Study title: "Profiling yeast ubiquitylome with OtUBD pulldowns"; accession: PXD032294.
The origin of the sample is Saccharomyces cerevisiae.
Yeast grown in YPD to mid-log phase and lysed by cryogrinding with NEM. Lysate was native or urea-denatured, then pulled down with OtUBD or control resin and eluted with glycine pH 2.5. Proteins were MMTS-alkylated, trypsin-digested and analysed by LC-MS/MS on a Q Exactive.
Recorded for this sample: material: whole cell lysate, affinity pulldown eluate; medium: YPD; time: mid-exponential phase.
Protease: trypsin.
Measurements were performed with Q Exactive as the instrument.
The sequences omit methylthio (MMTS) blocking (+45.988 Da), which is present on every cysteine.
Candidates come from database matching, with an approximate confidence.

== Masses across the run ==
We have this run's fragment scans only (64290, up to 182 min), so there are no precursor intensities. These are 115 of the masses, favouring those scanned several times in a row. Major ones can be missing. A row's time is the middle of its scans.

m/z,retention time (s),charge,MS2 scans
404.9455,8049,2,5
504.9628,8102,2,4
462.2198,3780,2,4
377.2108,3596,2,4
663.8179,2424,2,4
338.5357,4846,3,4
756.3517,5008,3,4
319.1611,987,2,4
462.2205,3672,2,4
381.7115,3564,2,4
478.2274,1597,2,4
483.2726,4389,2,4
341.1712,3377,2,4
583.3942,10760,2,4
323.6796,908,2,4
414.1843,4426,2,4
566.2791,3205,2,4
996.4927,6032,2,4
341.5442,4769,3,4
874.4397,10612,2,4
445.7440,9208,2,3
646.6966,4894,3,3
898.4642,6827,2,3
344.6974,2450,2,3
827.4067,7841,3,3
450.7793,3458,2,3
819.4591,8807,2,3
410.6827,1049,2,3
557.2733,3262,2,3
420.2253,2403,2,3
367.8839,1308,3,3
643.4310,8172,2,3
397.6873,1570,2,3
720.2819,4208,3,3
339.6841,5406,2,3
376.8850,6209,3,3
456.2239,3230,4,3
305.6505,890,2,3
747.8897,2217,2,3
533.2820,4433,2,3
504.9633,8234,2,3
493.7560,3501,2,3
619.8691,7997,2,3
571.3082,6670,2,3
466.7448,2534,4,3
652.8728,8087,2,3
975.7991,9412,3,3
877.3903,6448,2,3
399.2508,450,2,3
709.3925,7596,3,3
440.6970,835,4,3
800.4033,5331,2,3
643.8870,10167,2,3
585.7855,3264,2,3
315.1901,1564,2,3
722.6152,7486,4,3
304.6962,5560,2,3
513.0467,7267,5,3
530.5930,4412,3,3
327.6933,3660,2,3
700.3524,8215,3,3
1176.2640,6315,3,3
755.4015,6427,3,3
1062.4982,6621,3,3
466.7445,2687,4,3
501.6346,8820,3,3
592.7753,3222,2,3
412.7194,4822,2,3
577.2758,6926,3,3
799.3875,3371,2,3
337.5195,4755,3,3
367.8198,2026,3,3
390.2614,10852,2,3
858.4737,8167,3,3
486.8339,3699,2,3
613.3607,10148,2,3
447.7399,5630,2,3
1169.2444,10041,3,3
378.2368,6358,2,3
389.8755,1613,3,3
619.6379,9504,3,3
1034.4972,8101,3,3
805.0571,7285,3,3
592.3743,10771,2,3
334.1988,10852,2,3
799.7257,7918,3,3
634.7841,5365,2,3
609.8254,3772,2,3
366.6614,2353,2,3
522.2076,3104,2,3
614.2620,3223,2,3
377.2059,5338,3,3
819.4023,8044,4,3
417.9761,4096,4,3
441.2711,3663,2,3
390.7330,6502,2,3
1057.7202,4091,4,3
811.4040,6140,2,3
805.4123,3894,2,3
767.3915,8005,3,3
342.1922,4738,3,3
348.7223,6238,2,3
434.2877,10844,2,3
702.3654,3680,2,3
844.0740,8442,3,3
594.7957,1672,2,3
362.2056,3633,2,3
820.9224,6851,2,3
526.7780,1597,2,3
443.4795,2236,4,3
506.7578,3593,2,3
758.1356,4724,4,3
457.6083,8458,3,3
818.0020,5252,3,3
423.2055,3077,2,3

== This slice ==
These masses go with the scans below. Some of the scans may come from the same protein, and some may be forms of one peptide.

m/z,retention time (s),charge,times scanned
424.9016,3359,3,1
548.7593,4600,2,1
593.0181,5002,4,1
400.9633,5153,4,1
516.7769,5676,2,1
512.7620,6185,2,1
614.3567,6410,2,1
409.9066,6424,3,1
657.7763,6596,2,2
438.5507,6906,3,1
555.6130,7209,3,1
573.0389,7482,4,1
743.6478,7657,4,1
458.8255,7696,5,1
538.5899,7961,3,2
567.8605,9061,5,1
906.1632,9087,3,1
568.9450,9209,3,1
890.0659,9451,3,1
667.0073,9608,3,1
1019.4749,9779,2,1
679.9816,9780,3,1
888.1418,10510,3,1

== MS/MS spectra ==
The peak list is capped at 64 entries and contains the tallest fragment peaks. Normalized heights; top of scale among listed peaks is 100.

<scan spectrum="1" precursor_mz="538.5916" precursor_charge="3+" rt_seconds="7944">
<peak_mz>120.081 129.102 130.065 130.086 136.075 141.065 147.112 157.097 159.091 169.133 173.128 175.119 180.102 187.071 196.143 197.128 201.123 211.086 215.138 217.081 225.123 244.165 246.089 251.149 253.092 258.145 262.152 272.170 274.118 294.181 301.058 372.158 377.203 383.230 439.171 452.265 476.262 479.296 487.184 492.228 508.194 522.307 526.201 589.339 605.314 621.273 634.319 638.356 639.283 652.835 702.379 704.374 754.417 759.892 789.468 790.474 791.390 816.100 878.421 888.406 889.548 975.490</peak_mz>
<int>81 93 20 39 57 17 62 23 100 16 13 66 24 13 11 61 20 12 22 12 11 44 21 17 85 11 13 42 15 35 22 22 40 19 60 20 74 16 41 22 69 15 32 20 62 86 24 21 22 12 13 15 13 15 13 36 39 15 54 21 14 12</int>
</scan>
Annotation: y1 +K at 147.11, y3 +TE at 377.20, y4 +D at 492.23, y5 +I at 605.31, y6 +W at 791.39, y7 +S at 878.42, b2 +DH at 253.09, b3 +W at 439.17, b4 +S at 526.20, b5 +I at 639.28, y1-H2O at 129.10, y1-NH3 at 130.09, y2-H2O at 258.15, y3-H2O^2+ at 180.10, b3-H2O^2+ at 211.09, b4-H2O at 508.19, b5-H2O at 621.27, internal SI-CO at 173.13, internal SI at 201.12, internal DT at 217.08, internal WS at 274.12, W immonium at 159.09
Rank 1: DHWSIPSWIDTEK (99%)

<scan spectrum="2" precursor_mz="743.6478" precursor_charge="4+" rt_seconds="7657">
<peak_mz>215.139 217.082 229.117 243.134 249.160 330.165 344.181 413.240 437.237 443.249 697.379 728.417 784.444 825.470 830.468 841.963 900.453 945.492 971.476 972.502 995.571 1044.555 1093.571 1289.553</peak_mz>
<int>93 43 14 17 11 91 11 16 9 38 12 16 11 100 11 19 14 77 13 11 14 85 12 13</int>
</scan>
Annotation: none made
Rank 1: no peptide assigned

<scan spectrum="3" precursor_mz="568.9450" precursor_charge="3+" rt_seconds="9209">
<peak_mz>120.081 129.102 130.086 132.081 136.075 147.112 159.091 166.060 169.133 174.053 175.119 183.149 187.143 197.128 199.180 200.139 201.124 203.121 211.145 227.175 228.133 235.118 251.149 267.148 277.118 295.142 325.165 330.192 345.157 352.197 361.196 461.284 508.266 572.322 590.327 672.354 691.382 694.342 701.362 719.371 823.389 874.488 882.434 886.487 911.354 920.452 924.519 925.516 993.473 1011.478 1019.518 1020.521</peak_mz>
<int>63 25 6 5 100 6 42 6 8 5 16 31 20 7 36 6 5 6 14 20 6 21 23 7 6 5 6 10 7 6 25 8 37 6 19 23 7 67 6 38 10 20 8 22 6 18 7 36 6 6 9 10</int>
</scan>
Annotation: y1 +R at 175.12, y2 +W at 361.20, y3 +F at 508.27, y4 +W at 694.34, y5 +E at 823.39, b2 +HP at 235.12, b4 +LL at 461.28, b5 +E at 590.33, b6 +E at 719.37, b7 +Y at 882.43, b8 +E at 1011.48, b3-H2O at 330.19, b5-H2O at 572.32, b6-H2O at 701.36, b8-H2O at 993.47, internal PL-CO at 183.15, internal LL-CO at 199.18, internal PL at 211.15, internal LL at 227.18, F immonium at 120.08, Y immonium at 136.08, W immonium at 159.09
Rank 1: HPLLEEYEWFWR (99%)

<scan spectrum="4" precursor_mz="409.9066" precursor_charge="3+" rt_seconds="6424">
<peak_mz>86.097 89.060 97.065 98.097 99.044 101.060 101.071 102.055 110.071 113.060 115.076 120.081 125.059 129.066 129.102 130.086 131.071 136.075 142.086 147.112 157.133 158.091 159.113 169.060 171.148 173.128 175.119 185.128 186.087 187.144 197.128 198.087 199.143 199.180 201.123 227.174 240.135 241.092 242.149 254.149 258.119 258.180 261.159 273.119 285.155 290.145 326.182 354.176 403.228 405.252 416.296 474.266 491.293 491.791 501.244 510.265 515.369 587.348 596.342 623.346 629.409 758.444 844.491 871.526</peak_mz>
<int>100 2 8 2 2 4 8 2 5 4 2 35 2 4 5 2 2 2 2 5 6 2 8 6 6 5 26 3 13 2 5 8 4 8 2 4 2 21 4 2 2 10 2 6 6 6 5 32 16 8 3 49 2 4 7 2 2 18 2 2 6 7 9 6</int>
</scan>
Annotation: y1 +R at 175.12, y2 +D at 290.15, y3 +L at 403.23, y4 +A at 474.27, y5 +I at 587.35, y8 +GSI at 844.49, b2 +GQ at 186.09, b3 +V at 285.16, y2-NH3 at 273.12, b2-NH3 at 169.06, b6-H2O at 510.27, b7-H2O at 623.35, a2 at 158.09, internal IA-CO at 157.13, internal VV-CO at 171.15, internal SI-CO at 173.13, internal IA at 185.13, internal VV at 199.14, internal II-CO at 199.18, internal SI at 201.12, internal II at 227.17, L/I immonium at 86.10, Q immonium at 101.07
Rank 1: GQVVGSIIALDR (99%)

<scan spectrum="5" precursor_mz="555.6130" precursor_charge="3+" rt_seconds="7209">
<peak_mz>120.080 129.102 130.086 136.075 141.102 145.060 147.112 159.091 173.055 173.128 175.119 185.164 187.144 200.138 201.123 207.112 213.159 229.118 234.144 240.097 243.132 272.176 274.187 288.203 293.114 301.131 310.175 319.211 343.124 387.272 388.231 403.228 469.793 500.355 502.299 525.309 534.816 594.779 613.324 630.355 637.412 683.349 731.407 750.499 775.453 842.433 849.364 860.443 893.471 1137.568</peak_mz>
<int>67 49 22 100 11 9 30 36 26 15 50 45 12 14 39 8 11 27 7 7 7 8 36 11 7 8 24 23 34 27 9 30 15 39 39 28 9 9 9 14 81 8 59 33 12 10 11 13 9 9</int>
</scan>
Annotation: y1 +R at 175.12, y2 +V at 274.19, y3 +E at 403.23, y4 +V at 502.30, y5 +Q at 630.36, y6 +T at 731.41, y7 +E at 860.44, b2 +VE at 229.12, y5-NH3 at 613.32, y7-H2O at 842.43, a2 at 201.12, Y immonium at 136.08, W immonium at 159.09
Rank 1: VELWNYETQVEVR (50%); alternatively VEIWNYETQVEVR (50%)

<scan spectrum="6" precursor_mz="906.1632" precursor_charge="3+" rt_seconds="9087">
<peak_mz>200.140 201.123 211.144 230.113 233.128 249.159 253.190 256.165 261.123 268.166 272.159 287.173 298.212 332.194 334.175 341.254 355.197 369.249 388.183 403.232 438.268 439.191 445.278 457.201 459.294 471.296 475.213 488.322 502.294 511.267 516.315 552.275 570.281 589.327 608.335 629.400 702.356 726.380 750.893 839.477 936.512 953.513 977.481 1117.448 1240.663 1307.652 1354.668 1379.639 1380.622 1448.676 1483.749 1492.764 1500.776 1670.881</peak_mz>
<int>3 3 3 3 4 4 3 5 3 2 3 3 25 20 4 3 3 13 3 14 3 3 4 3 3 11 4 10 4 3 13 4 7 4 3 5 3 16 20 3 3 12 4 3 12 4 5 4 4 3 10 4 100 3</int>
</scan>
Annotation: y4 at 445.28, y5 +G at 502.29, y6 +S at 589.33, y7 +H at 726.38, y8 +L at 839.48, y9 +N at 953.51, y12 +SSI at 1240.66, y13^2+ +Y at 702.36, y14 +P at 1500.78, y14^2+ at 750.89, y16 +GI at 1670.88, b3 +LAL at 298.21, b4 +A at 369.25, b5 +F at 516.32, b6 +L at 629.40, y14-NH3 at 1483.75, a4 at 341.25, a5 at 488.32, internal LS at 201.12, internal IP at 211.14, internal TQ at 230.11, internal PY-CO at 233.13, internal ALA at 256.17, internal PY at 261.12, internal GIP at 268.17, internal TGI at 272.16, internal LAF at 332.19, internal TQTG at 388.18, internal ALAF at 403.23
Rank 1: LALAFLSTQTGIPYSSINLHSGQAVK (99%)

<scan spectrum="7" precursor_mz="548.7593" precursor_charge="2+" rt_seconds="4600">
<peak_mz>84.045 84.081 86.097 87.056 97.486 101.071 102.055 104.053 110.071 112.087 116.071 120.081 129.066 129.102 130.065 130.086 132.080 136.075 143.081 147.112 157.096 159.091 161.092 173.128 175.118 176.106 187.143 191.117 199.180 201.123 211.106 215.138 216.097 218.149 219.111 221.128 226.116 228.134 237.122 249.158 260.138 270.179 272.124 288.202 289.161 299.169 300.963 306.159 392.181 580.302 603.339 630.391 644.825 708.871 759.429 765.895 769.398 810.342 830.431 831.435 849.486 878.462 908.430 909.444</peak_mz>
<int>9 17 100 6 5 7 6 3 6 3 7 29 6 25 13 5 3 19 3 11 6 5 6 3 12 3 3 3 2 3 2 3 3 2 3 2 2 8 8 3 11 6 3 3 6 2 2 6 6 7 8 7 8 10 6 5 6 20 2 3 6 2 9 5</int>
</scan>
Annotation: y1 +R at 175.12, y2 +L at 288.20, y5 +TQI at 630.39, y6 +E at 759.43, y7 +C at 908.43, a2 at 161.09, E-H2O immonium at 84.05, L/I immonium at 86.10, Q immonium at 101.07, E immonium at 102.06, R-NH3 immonium at 112.09
Rank 1: STCETQILR (99%)

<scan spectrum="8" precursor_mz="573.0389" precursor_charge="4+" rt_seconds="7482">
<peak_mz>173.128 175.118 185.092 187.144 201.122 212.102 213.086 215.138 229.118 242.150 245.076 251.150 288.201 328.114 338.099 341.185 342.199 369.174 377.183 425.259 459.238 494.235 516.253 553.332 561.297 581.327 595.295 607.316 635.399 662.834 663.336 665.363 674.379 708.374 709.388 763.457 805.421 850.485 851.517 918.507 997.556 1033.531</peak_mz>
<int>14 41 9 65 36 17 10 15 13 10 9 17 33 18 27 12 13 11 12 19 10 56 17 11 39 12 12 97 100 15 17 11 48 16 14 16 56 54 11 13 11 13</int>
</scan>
Annotation: y1 +R at 175.12, y2 +L at 288.20, y3 +H at 425.26, y5 +PI at 635.40, y6 +Q at 763.46, y7 +S at 850.49, y8 +F at 997.56, y11^2+ +PDD at 662.83, b2 +HL at 251.15, b4 +QD at 494.24, b5 +L at 607.32, internal PD-CO at 185.09, internal DL-CO at 201.12, internal PD at 213.09, internal DL at 229.12, internal LQ at 242.15, internal DE at 245.08, internal PDD at 328.11, internal DLI at 342.20, y11^2+ iso1 at 663.34
Rank 1: HLQDLIDEPDDFSQPIHLR isolated at M+1 (99%)

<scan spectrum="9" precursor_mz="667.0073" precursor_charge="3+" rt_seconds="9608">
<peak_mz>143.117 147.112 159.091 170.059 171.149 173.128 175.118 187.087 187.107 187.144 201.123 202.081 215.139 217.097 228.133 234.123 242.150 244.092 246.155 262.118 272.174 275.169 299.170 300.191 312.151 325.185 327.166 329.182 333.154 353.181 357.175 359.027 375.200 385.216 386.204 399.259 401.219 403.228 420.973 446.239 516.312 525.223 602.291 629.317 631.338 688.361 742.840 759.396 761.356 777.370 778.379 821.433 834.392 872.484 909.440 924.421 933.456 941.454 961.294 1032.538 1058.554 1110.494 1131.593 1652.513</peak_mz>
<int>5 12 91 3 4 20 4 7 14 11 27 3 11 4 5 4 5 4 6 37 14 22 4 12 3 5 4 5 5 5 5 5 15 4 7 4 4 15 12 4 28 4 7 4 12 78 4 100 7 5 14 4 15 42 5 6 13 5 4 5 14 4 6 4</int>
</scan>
Annotation: y1 +K at 147.11, y3 +GA at 275.17, y4 +Q at 403.23, y5 +I at 516.31, y6 +D at 631.34, y7 +G at 688.36, y8 +A at 759.40, y9 +I at 872.48, y10 +W at 1058.55, b2 +FN at 262.12, b3 +L at 375.20, b4 +A at 446.24, b7 +FNA at 778.38, b8 +Y at 941.45, y2-NH3 at 201.12, y4-H2O at 385.22, y4-NH3 at 386.20, b7-NH3 at 761.36, b8-NH3 at 924.42, b9-NH3 at 1110.49, a2 at 234.12, internal NL at 228.13, internal IQ at 242.15, internal AGD at 244.09, internal NLA at 299.17, internal AFN at 333.15, internal DIQ at 357.18, W immonium at 159.09
Rank 1: FNLAFNAYWIAGDIQGAK (99%)

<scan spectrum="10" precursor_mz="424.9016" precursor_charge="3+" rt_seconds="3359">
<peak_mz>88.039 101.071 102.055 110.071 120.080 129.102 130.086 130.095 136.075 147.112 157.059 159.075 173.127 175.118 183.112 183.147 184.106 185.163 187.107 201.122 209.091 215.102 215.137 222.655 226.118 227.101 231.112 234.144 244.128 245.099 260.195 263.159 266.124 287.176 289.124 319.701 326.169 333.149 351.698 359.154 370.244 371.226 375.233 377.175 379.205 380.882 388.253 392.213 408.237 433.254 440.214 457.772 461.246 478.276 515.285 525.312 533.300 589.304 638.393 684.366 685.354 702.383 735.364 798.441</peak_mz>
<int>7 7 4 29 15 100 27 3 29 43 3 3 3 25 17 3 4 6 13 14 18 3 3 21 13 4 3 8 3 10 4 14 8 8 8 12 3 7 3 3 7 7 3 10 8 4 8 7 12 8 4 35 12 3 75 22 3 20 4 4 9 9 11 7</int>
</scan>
Annotation: y1 +R at 175.12, y3^2+ +IR at 222.66, y4^2+ +E at 287.18, y5 +E at 702.38, y5^2+ at 351.70, y6^2+ +I at 408.24, y7^2+ +V at 457.77, y8^2+ +D at 515.29, b2 +DK at 244.13, b3 +D at 359.15, y5-NH3 at 685.35, y6-NH3 at 798.44, b2-H2O at 226.12, b2-NH3 at 227.10, b4-H2O at 440.21, a1 at 88.04, E immonium at 102.06
Rank 1: DKDVIEEIRR (99%)

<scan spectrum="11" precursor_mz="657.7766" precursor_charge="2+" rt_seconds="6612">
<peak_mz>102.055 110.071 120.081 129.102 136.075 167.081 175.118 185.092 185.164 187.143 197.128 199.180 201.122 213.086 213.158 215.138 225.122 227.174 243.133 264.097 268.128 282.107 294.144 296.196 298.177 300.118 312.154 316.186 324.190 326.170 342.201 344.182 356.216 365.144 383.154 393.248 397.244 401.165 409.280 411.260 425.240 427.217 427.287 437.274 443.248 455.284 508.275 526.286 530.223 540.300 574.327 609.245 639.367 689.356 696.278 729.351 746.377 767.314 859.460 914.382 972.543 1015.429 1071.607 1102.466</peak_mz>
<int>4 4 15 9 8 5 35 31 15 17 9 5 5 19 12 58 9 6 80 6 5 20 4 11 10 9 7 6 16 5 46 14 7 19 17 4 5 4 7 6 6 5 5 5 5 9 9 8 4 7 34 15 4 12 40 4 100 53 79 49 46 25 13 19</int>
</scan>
Annotation: y1 +R at 175.12, y5 at 609.25, y6 +S at 696.28, y7 +A at 767.31, y8 +F at 914.38, y9 +T at 1015.43, y10 +S at 1102.47, b2 +DP at 213.09, b3 +S at 300.12, b4 +T at 401.17, b3-H2O at 282.11, b4-H2O at 383.15, b5-H2O at 530.22, a2 at 185.09, F immonium at 120.08
Rank 1: DPSTFASGCLDR (99%)

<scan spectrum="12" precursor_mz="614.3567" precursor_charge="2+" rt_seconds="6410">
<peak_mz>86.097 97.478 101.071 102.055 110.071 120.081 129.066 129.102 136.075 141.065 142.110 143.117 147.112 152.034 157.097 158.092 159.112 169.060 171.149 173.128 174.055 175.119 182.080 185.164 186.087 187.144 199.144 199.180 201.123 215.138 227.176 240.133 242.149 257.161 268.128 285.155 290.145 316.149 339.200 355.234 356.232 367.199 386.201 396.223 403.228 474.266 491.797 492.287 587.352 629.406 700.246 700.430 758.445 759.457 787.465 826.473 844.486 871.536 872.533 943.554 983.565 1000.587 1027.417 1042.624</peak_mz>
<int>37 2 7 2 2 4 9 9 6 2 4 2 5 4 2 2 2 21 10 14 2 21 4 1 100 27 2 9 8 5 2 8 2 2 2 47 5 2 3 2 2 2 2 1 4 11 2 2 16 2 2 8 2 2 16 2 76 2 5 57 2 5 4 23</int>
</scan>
The same neutral mass as scan 4, in a different charge state and at about the same time. The peaks in common include that scan's b2, b3, y1, y2, y3, y4, y5 and y8.
Annotation: y1 +R at 175.12, y2 +D at 290.15, y3 +L at 403.23, y4 +A at 474.27, y5 +I at 587.35, y6 +I at 700.43, y7 +S at 787.47, y8 +G at 844.49, y9 +V at 943.55, y10 +V at 1042.62, b2 +GQ at 186.09, b3 +V at 285.16, y3-NH3 at 386.20, y8-H2O at 826.47, b2-NH3 at 169.06, b3-NH3 at 268.13, b4-NH3 at 367.20, a2 at 158.09, a3 at 257.16, internal VG-CO at 129.10, internal VG at 157.10, internal VV-CO at 171.15, internal SI-CO at 173.13, internal VV at 199.14, internal II-CO at 199.18, internal SI at 201.12, internal II at 227.18, L/I immonium at 86.10, Q immonium at 101.07
Rank 1: GQVVGSIIALDR (99%)

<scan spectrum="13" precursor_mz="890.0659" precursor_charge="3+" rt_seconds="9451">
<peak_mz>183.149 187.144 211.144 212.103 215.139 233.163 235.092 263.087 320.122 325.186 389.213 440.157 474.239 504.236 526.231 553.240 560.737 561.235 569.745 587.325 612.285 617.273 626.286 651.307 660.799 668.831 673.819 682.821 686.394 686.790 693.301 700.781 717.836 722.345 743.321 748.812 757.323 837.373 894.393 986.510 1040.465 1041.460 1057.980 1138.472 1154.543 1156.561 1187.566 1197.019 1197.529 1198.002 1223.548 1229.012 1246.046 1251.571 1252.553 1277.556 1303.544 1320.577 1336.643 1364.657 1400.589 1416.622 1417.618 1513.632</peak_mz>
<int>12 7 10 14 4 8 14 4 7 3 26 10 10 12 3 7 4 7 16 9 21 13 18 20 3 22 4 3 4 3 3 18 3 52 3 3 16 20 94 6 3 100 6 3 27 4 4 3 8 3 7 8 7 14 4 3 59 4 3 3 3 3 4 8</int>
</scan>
Annotation: none made
Rank 1: unassigned

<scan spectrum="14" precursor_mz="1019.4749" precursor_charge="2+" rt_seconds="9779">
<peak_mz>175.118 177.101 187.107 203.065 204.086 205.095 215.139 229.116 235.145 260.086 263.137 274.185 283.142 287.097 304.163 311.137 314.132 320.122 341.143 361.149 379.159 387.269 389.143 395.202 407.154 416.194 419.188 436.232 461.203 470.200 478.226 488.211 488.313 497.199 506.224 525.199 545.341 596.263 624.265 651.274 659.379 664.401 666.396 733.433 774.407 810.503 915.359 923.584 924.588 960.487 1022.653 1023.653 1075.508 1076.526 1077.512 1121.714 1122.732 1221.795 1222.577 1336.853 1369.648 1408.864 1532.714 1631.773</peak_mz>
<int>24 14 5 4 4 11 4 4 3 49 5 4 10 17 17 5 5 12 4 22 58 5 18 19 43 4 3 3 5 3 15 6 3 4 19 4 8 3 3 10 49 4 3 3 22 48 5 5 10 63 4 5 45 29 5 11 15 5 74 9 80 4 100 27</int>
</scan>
Annotation: y1 +R at 175.12, y2 +V at 274.19, y3 +L at 387.27, y4 +T at 488.31, y5 +G at 545.34, y6 +N at 659.38, y7 +D at 774.41, y8 +W at 960.49, y9 +D at 1075.51, y10 +F at 1222.58, y11 +F at 1369.65, y12 +Y at 1532.71, y13 +V at 1631.77, b2 +SD at 203.07, b3 +G at 260.09, b4 +F at 407.15, b5 +V at 506.22, b4-H2O at 389.14, b5-H2O at 488.21, b6-H2O at 651.27, a4 at 379.16, a5 at 478.23, internal GF-CO at 177.10, internal GF at 205.10, internal TL at 215.14, internal VY at 263.14, internal YF-CO at 283.14, internal DNG at 287.10, internal GFV at 304.16, internal YF at 311.14, internal DGF at 320.12, internal DGFV at 419.19
Rank 1: SDGFVYFFDWDNGTLVR (99%)

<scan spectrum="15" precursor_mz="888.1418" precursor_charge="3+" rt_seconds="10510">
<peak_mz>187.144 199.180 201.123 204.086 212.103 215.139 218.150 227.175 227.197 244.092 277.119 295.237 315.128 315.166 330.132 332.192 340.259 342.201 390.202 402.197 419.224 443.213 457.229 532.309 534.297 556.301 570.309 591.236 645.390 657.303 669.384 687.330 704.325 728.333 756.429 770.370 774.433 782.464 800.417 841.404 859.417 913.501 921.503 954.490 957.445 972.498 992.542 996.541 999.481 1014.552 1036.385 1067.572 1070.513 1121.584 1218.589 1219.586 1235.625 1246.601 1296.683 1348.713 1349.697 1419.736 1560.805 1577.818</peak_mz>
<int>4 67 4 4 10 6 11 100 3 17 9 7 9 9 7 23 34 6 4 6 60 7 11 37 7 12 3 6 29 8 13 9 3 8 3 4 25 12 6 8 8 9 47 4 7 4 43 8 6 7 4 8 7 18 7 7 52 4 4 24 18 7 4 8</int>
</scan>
Annotation: y2 +AK at 218.15, y3 +N at 332.19, y4 +S at 419.22, y5 +I at 532.31, y6 +I at 645.39, y7 +E at 774.43, y8 +F at 921.50, y9 +A at 992.54, y10 +E at 1121.58, y11 +N at 1235.63, y12 +I at 1348.71, y13 +A at 1419.74, y15 +GT at 1577.82, b2 +IL at 227.18, b3 +I at 340.26, b7 at 782.46, b8 +M at 913.50, b9 +T at 1014.55, y2-NH3 at 201.12, y3-NH3 at 315.17, y4-NH3 at 402.20, y7-H2O at 756.43, y11-NH3 at 1218.59, b9-H2O at 996.54, b10-H2O at 1067.57, b13-H2O at 1296.68, a2 at 199.18, internal NE at 244.09, internal FE at 277.12, internal NEA at 315.13, internal DDV at 330.13, internal IID at 342.20, internal FEI at 390.20, internal IDDV at 443.21, internal IIDD at 457.23, y11-NH3 iso1 at 1219.59
Rank 1: ILIIDDVMTAGTAINEAFEIISNAK (99%)

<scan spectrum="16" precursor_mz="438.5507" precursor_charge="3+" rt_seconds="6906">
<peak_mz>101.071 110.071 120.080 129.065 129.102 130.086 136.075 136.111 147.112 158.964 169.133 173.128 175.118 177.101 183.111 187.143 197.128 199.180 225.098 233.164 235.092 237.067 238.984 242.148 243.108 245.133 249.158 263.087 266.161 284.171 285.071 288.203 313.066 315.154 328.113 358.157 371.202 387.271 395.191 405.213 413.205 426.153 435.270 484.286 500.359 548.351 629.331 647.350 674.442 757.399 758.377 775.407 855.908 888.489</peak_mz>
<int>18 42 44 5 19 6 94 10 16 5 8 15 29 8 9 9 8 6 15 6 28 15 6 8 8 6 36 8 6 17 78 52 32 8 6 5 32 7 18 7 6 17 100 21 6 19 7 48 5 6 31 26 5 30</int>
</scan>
Annotation: y1 +K at 147.11, y2 +H at 284.17, y3 +S at 371.20, y4 +L at 484.29, y5 +Y at 647.35, y6 +Q at 775.41, y7 +L at 888.49, b2 +IC at 263.09, b3 +Y at 426.15, y1-H2O at 129.10, y1-NH3 at 130.09, y2-H2O at 266.16, y3-H2O^2+ at 177.10, y6-H2O at 757.40, y6-NH3 at 758.38, a2 at 235.09, internal SH at 225.10, internal LQ at 242.15, internal CY-CO at 285.07, internal CY at 313.07, internal YLQ at 405.21, Q immonium at 101.07, H immonium at 110.07, Y immonium at 136.08
Rank 1: ICYLQYLSHK (99%)

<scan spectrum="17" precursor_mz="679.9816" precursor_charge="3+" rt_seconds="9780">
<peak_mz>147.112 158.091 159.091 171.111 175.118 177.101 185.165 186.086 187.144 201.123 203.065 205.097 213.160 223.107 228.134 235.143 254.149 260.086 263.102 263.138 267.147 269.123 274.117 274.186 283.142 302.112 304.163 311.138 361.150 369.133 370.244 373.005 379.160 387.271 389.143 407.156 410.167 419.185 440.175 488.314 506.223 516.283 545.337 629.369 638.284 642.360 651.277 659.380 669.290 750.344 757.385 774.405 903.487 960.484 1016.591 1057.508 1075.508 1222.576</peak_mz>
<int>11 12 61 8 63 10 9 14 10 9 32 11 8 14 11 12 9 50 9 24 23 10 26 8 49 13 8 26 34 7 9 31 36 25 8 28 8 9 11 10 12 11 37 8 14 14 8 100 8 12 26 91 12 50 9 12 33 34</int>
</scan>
The same neutral mass as scan 14, at another charge and at about the same time. Recurring here: scan 14's y3, y4, y5, y6, y7, y8, y9 and y10.
Annotation: y1 +R at 175.12, y2 +V at 274.19, y3 +L at 387.27, y4 +T at 488.31, y5 +G at 545.34, y6 +N at 659.38, y7 +D at 774.41, y8 +W at 960.48, y9 +D at 1075.51, y10 +F at 1222.58, b2 +SD at 203.07, b3 +G at 260.09, b4 +F at 407.16, b5 +V at 506.22, b6 +Y at 669.29, y1-NH3 at 158.09, y3-NH3 at 370.24, y6-NH3 at 642.36, y7-NH3 at 757.39, y9-H2O at 1057.51, b4-H2O at 389.14, b6-H2O at 651.28, a4 at 379.16, internal GF-CO at 177.10, internal LV-CO at 185.17, internal GF at 205.10, internal LV at 213.16, internal VY-CO at 235.14, internal FD at 263.10, internal VY at 263.14, internal DW-CO at 274.12, internal YF-CO at 283.14, internal DW at 302.11, internal GFV at 304.16, internal YF at 311.14, internal FFD at 410.17, W immonium at 159.09
Rank 1: SDGFVYFFDWDNGTLVR (99%)

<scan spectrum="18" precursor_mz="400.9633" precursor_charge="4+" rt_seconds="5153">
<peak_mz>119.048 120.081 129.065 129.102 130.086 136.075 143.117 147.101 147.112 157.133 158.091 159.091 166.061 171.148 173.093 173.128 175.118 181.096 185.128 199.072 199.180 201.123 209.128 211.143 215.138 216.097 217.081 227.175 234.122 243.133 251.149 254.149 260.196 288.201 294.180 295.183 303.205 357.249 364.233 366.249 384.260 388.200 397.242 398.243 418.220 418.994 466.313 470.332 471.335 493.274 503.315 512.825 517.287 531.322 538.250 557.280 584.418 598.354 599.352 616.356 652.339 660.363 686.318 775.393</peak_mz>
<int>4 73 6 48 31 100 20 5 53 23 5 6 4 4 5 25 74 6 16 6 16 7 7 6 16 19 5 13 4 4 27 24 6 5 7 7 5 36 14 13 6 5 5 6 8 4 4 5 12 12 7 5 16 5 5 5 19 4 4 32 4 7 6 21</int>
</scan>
Annotation: y1 +K at 147.11, y2 +L at 260.20, y4 +DR at 531.32, y5 +E at 660.36, y6 +D at 775.39, y6^2+ at 388.20, b2 +IH at 251.15, b3 +L at 364.23, b4 +E at 493.27, y1-H2O at 129.10, y1-NH3 at 130.09, Y immonium at 136.08
Rank 1: IHLEYGIDEDRLK (99%)

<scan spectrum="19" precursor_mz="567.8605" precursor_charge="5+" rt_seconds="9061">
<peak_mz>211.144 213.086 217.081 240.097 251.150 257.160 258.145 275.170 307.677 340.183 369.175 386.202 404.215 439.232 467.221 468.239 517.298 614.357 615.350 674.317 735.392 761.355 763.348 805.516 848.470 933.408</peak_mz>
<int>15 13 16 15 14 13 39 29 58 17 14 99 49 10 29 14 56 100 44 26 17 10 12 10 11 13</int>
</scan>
Annotation: y2 +QK at 275.17, y3 +E at 404.22, y4 +I at 517.30, y5 +P at 614.36, y5^2+ at 307.68, y6 +C at 763.35, b2 +SE at 217.08, b4 +IH at 467.22, b6 +FF at 761.36, b8 +DG at 933.41, y2-H2O at 257.16, y2-NH3 at 258.15, y3-H2O at 386.20, a4 at 439.23, internal PI at 211.14, internal PD at 213.09, internal IH at 251.15, internal PIE at 340.18
Rank 1: SEIHFFDGLGFHHPDFTSCPIEQK isolated at M+1 (90%)

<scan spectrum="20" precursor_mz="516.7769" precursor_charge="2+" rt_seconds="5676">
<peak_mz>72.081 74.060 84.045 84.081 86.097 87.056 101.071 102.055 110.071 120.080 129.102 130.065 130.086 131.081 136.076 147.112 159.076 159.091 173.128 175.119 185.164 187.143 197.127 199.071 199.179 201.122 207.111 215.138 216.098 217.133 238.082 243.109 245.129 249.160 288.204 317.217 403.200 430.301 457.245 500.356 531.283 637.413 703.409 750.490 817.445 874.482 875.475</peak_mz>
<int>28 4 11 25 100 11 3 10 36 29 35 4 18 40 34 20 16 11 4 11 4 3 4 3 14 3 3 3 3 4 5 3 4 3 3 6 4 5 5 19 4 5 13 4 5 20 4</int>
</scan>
Annotation: y1 +K at 147.11, y3 +GL at 317.22, y4 +L at 430.30, y6 +WS at 703.41, y7 +N at 817.45, y8 +G at 874.48, b2 +SA at 159.08, b3 +G at 216.10, y1-H2O at 129.10, y1-NH3 at 130.09, a2 at 131.08, internal SL-CO at 173.13, internal SL at 201.12, internal AGN at 243.11, K-NH3 immonium at 84.08, L/I immonium at 86.10, N immonium at 87.06, W immonium at 159.09
Rank 1: SAGNWSLGLK (99%)

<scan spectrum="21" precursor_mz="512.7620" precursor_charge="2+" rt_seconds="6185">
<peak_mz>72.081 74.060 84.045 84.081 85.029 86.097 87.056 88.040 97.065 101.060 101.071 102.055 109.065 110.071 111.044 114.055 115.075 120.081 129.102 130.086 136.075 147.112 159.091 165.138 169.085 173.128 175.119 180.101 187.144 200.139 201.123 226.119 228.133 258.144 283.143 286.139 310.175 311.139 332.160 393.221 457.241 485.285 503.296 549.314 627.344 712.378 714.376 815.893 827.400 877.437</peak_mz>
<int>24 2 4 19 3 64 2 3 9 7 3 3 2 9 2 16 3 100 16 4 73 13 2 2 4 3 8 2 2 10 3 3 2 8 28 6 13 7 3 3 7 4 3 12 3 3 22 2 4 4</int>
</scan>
Annotation: y1 +K at 147.11, y2 +Y at 310.18, y3 +F at 457.24, y5 +GI at 627.34, y6 +S at 714.38, y7 +Y at 877.44, b2 +FY at 311.14, y1-H2O at 129.10, y1-NH3 at 130.09, a2 at 283.14, internal SGI at 258.14, K-NH3 immonium at 84.08, L/I immonium at 86.10, F immonium at 120.08, Y immonium at 136.08
Rank 1: FYSGIFYK (85%); alternatively FYSGLFYK (15%)

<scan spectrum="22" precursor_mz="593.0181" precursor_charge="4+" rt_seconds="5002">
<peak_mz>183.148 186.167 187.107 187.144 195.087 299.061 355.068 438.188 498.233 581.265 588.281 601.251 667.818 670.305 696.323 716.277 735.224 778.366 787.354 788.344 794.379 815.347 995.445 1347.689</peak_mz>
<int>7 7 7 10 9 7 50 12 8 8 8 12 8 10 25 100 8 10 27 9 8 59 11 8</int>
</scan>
Annotation: y5 at 670.31, y8 +HTS at 995.45, y11^2+ +PIE at 667.82, y12^2+ +G at 696.32, b2 +HG at 195.09, b4 +WG at 438.19, b5 +Y at 601.25, b6 +D at 716.28, b7 +V at 815.35, a7 at 787.35
Rank 1: HGWGYDVYGPIEHTSHNM(ox)PR (90%)

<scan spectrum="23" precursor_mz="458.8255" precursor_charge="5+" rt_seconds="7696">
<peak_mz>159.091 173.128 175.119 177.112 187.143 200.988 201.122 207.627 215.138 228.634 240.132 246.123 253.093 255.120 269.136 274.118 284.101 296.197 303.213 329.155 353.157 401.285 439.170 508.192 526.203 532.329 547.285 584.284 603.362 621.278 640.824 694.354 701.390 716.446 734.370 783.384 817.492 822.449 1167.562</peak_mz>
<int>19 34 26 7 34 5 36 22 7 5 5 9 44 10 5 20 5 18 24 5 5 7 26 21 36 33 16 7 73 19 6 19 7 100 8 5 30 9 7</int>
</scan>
Annotation: y1 +R at 175.12, y2 +K at 303.21, y4 +DE at 547.29, y5 +F at 694.35, y6 +K at 822.45, y9 +DTE at 1167.56, y9^2+ at 584.28, y10^2+ +I at 640.82, b2 +DH at 253.09, b3 +W at 439.17, b4 +S at 526.20, y3-H2O^2+ at 207.63, b4-H2O at 508.19, b5-H2O at 621.28, W immonium at 159.09
Rank 1: DHWSIPSWIDTEKFDEKR isolated at M+1 (99%)

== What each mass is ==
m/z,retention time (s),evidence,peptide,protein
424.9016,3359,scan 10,DKDVIEEIRR,KTR7
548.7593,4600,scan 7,STCETQILR,SPO14
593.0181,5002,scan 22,HGWGYDVYGPIEHTSHNM(ox)PR,MNS1
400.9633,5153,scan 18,IHLEYGIDEDRLK,SPO14
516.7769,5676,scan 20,SAGNWSLGLK,SPO14
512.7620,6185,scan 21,FYSGIFYK,KTR7 (or a close relative)
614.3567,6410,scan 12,GQVVGSIIALDR,URA5
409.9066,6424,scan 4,GQVVGSIIALDR,URA5
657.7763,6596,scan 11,DPSTFASGCLDR,SEC27
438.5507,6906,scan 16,ICYLQYLSHK,SPO14
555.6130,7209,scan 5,VELWNYETQVEVR (I or L uncertain),SEC27
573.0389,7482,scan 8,HLQDLIDEPDDFSQPIHLR isolated at M+1,SPO14
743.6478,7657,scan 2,not assigned,-
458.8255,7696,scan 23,DHWSIPSWIDTEKFDEKR isolated at M+1,KTR3
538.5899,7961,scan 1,DHWSIPSWIDTEK,KTR3
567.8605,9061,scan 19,SEIHFFDGLGFHHPDFTSCPIEQK isolated at M+1,KTR3
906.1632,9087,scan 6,LALAFLSTQTGIPYSSINLHSGQAVK,MNS1
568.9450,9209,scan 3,HPLLEEYEWFWR,KTR3
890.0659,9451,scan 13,not assigned,-
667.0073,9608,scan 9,FNLAFNAYWIAGDIQGAK,SEC27
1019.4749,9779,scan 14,SDGFVYFFDWDNGTLVR,SEC27
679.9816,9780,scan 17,SDGFVYFFDWDNGTLVR,SEC27
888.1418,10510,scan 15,ILIIDDVMTAGTAINEAFEIISNAK,URA5

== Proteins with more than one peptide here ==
- Scans 1, 3, 19 and 23: 4 peptides of Probable mannosyltransferase KTR3 (KTR3, P38130). These scans cover residues 153-170, 200-211 and 342-365 of its 404 residues.
- Scans 4, 12 and 15: 2 peptides of Orotate phosphoribosyltransferase 1 (URA5, P13298). These scans cover residues 128-164 of its 226 residues.
- Scans 5, 9, 11, 14 and 17: 4 peptides of Coatomer subunit beta' (SEC27, P41811). These scans cover residues 37-49, 152-163, 449-465 and 739-756 of its 889 residues.
- Scans 6 and 22: 2 peptides of Endoplasmic reticulum mannosyl-oligosaccharide 1,2-alpha-mannosidase (MNS1, P32906). These scans cover residues 56-75 and 170-195 of its 549 residues.
- Scans 7, 8, 16, 18 and 20: 5 peptides of Phospholipase D1 (SPO14, P36126). These scans cover residues 315-327, 437-455, 935-953 and 1408-1417 of its 1683 residues.
- Scans 10 and 21: 2 peptides of Probable mannosyltransferase KTR7 (KTR7, P40504). These scans cover residues 195-202 and 501-510 of its 517 residues. 1 of the peptides could also come from a close relative.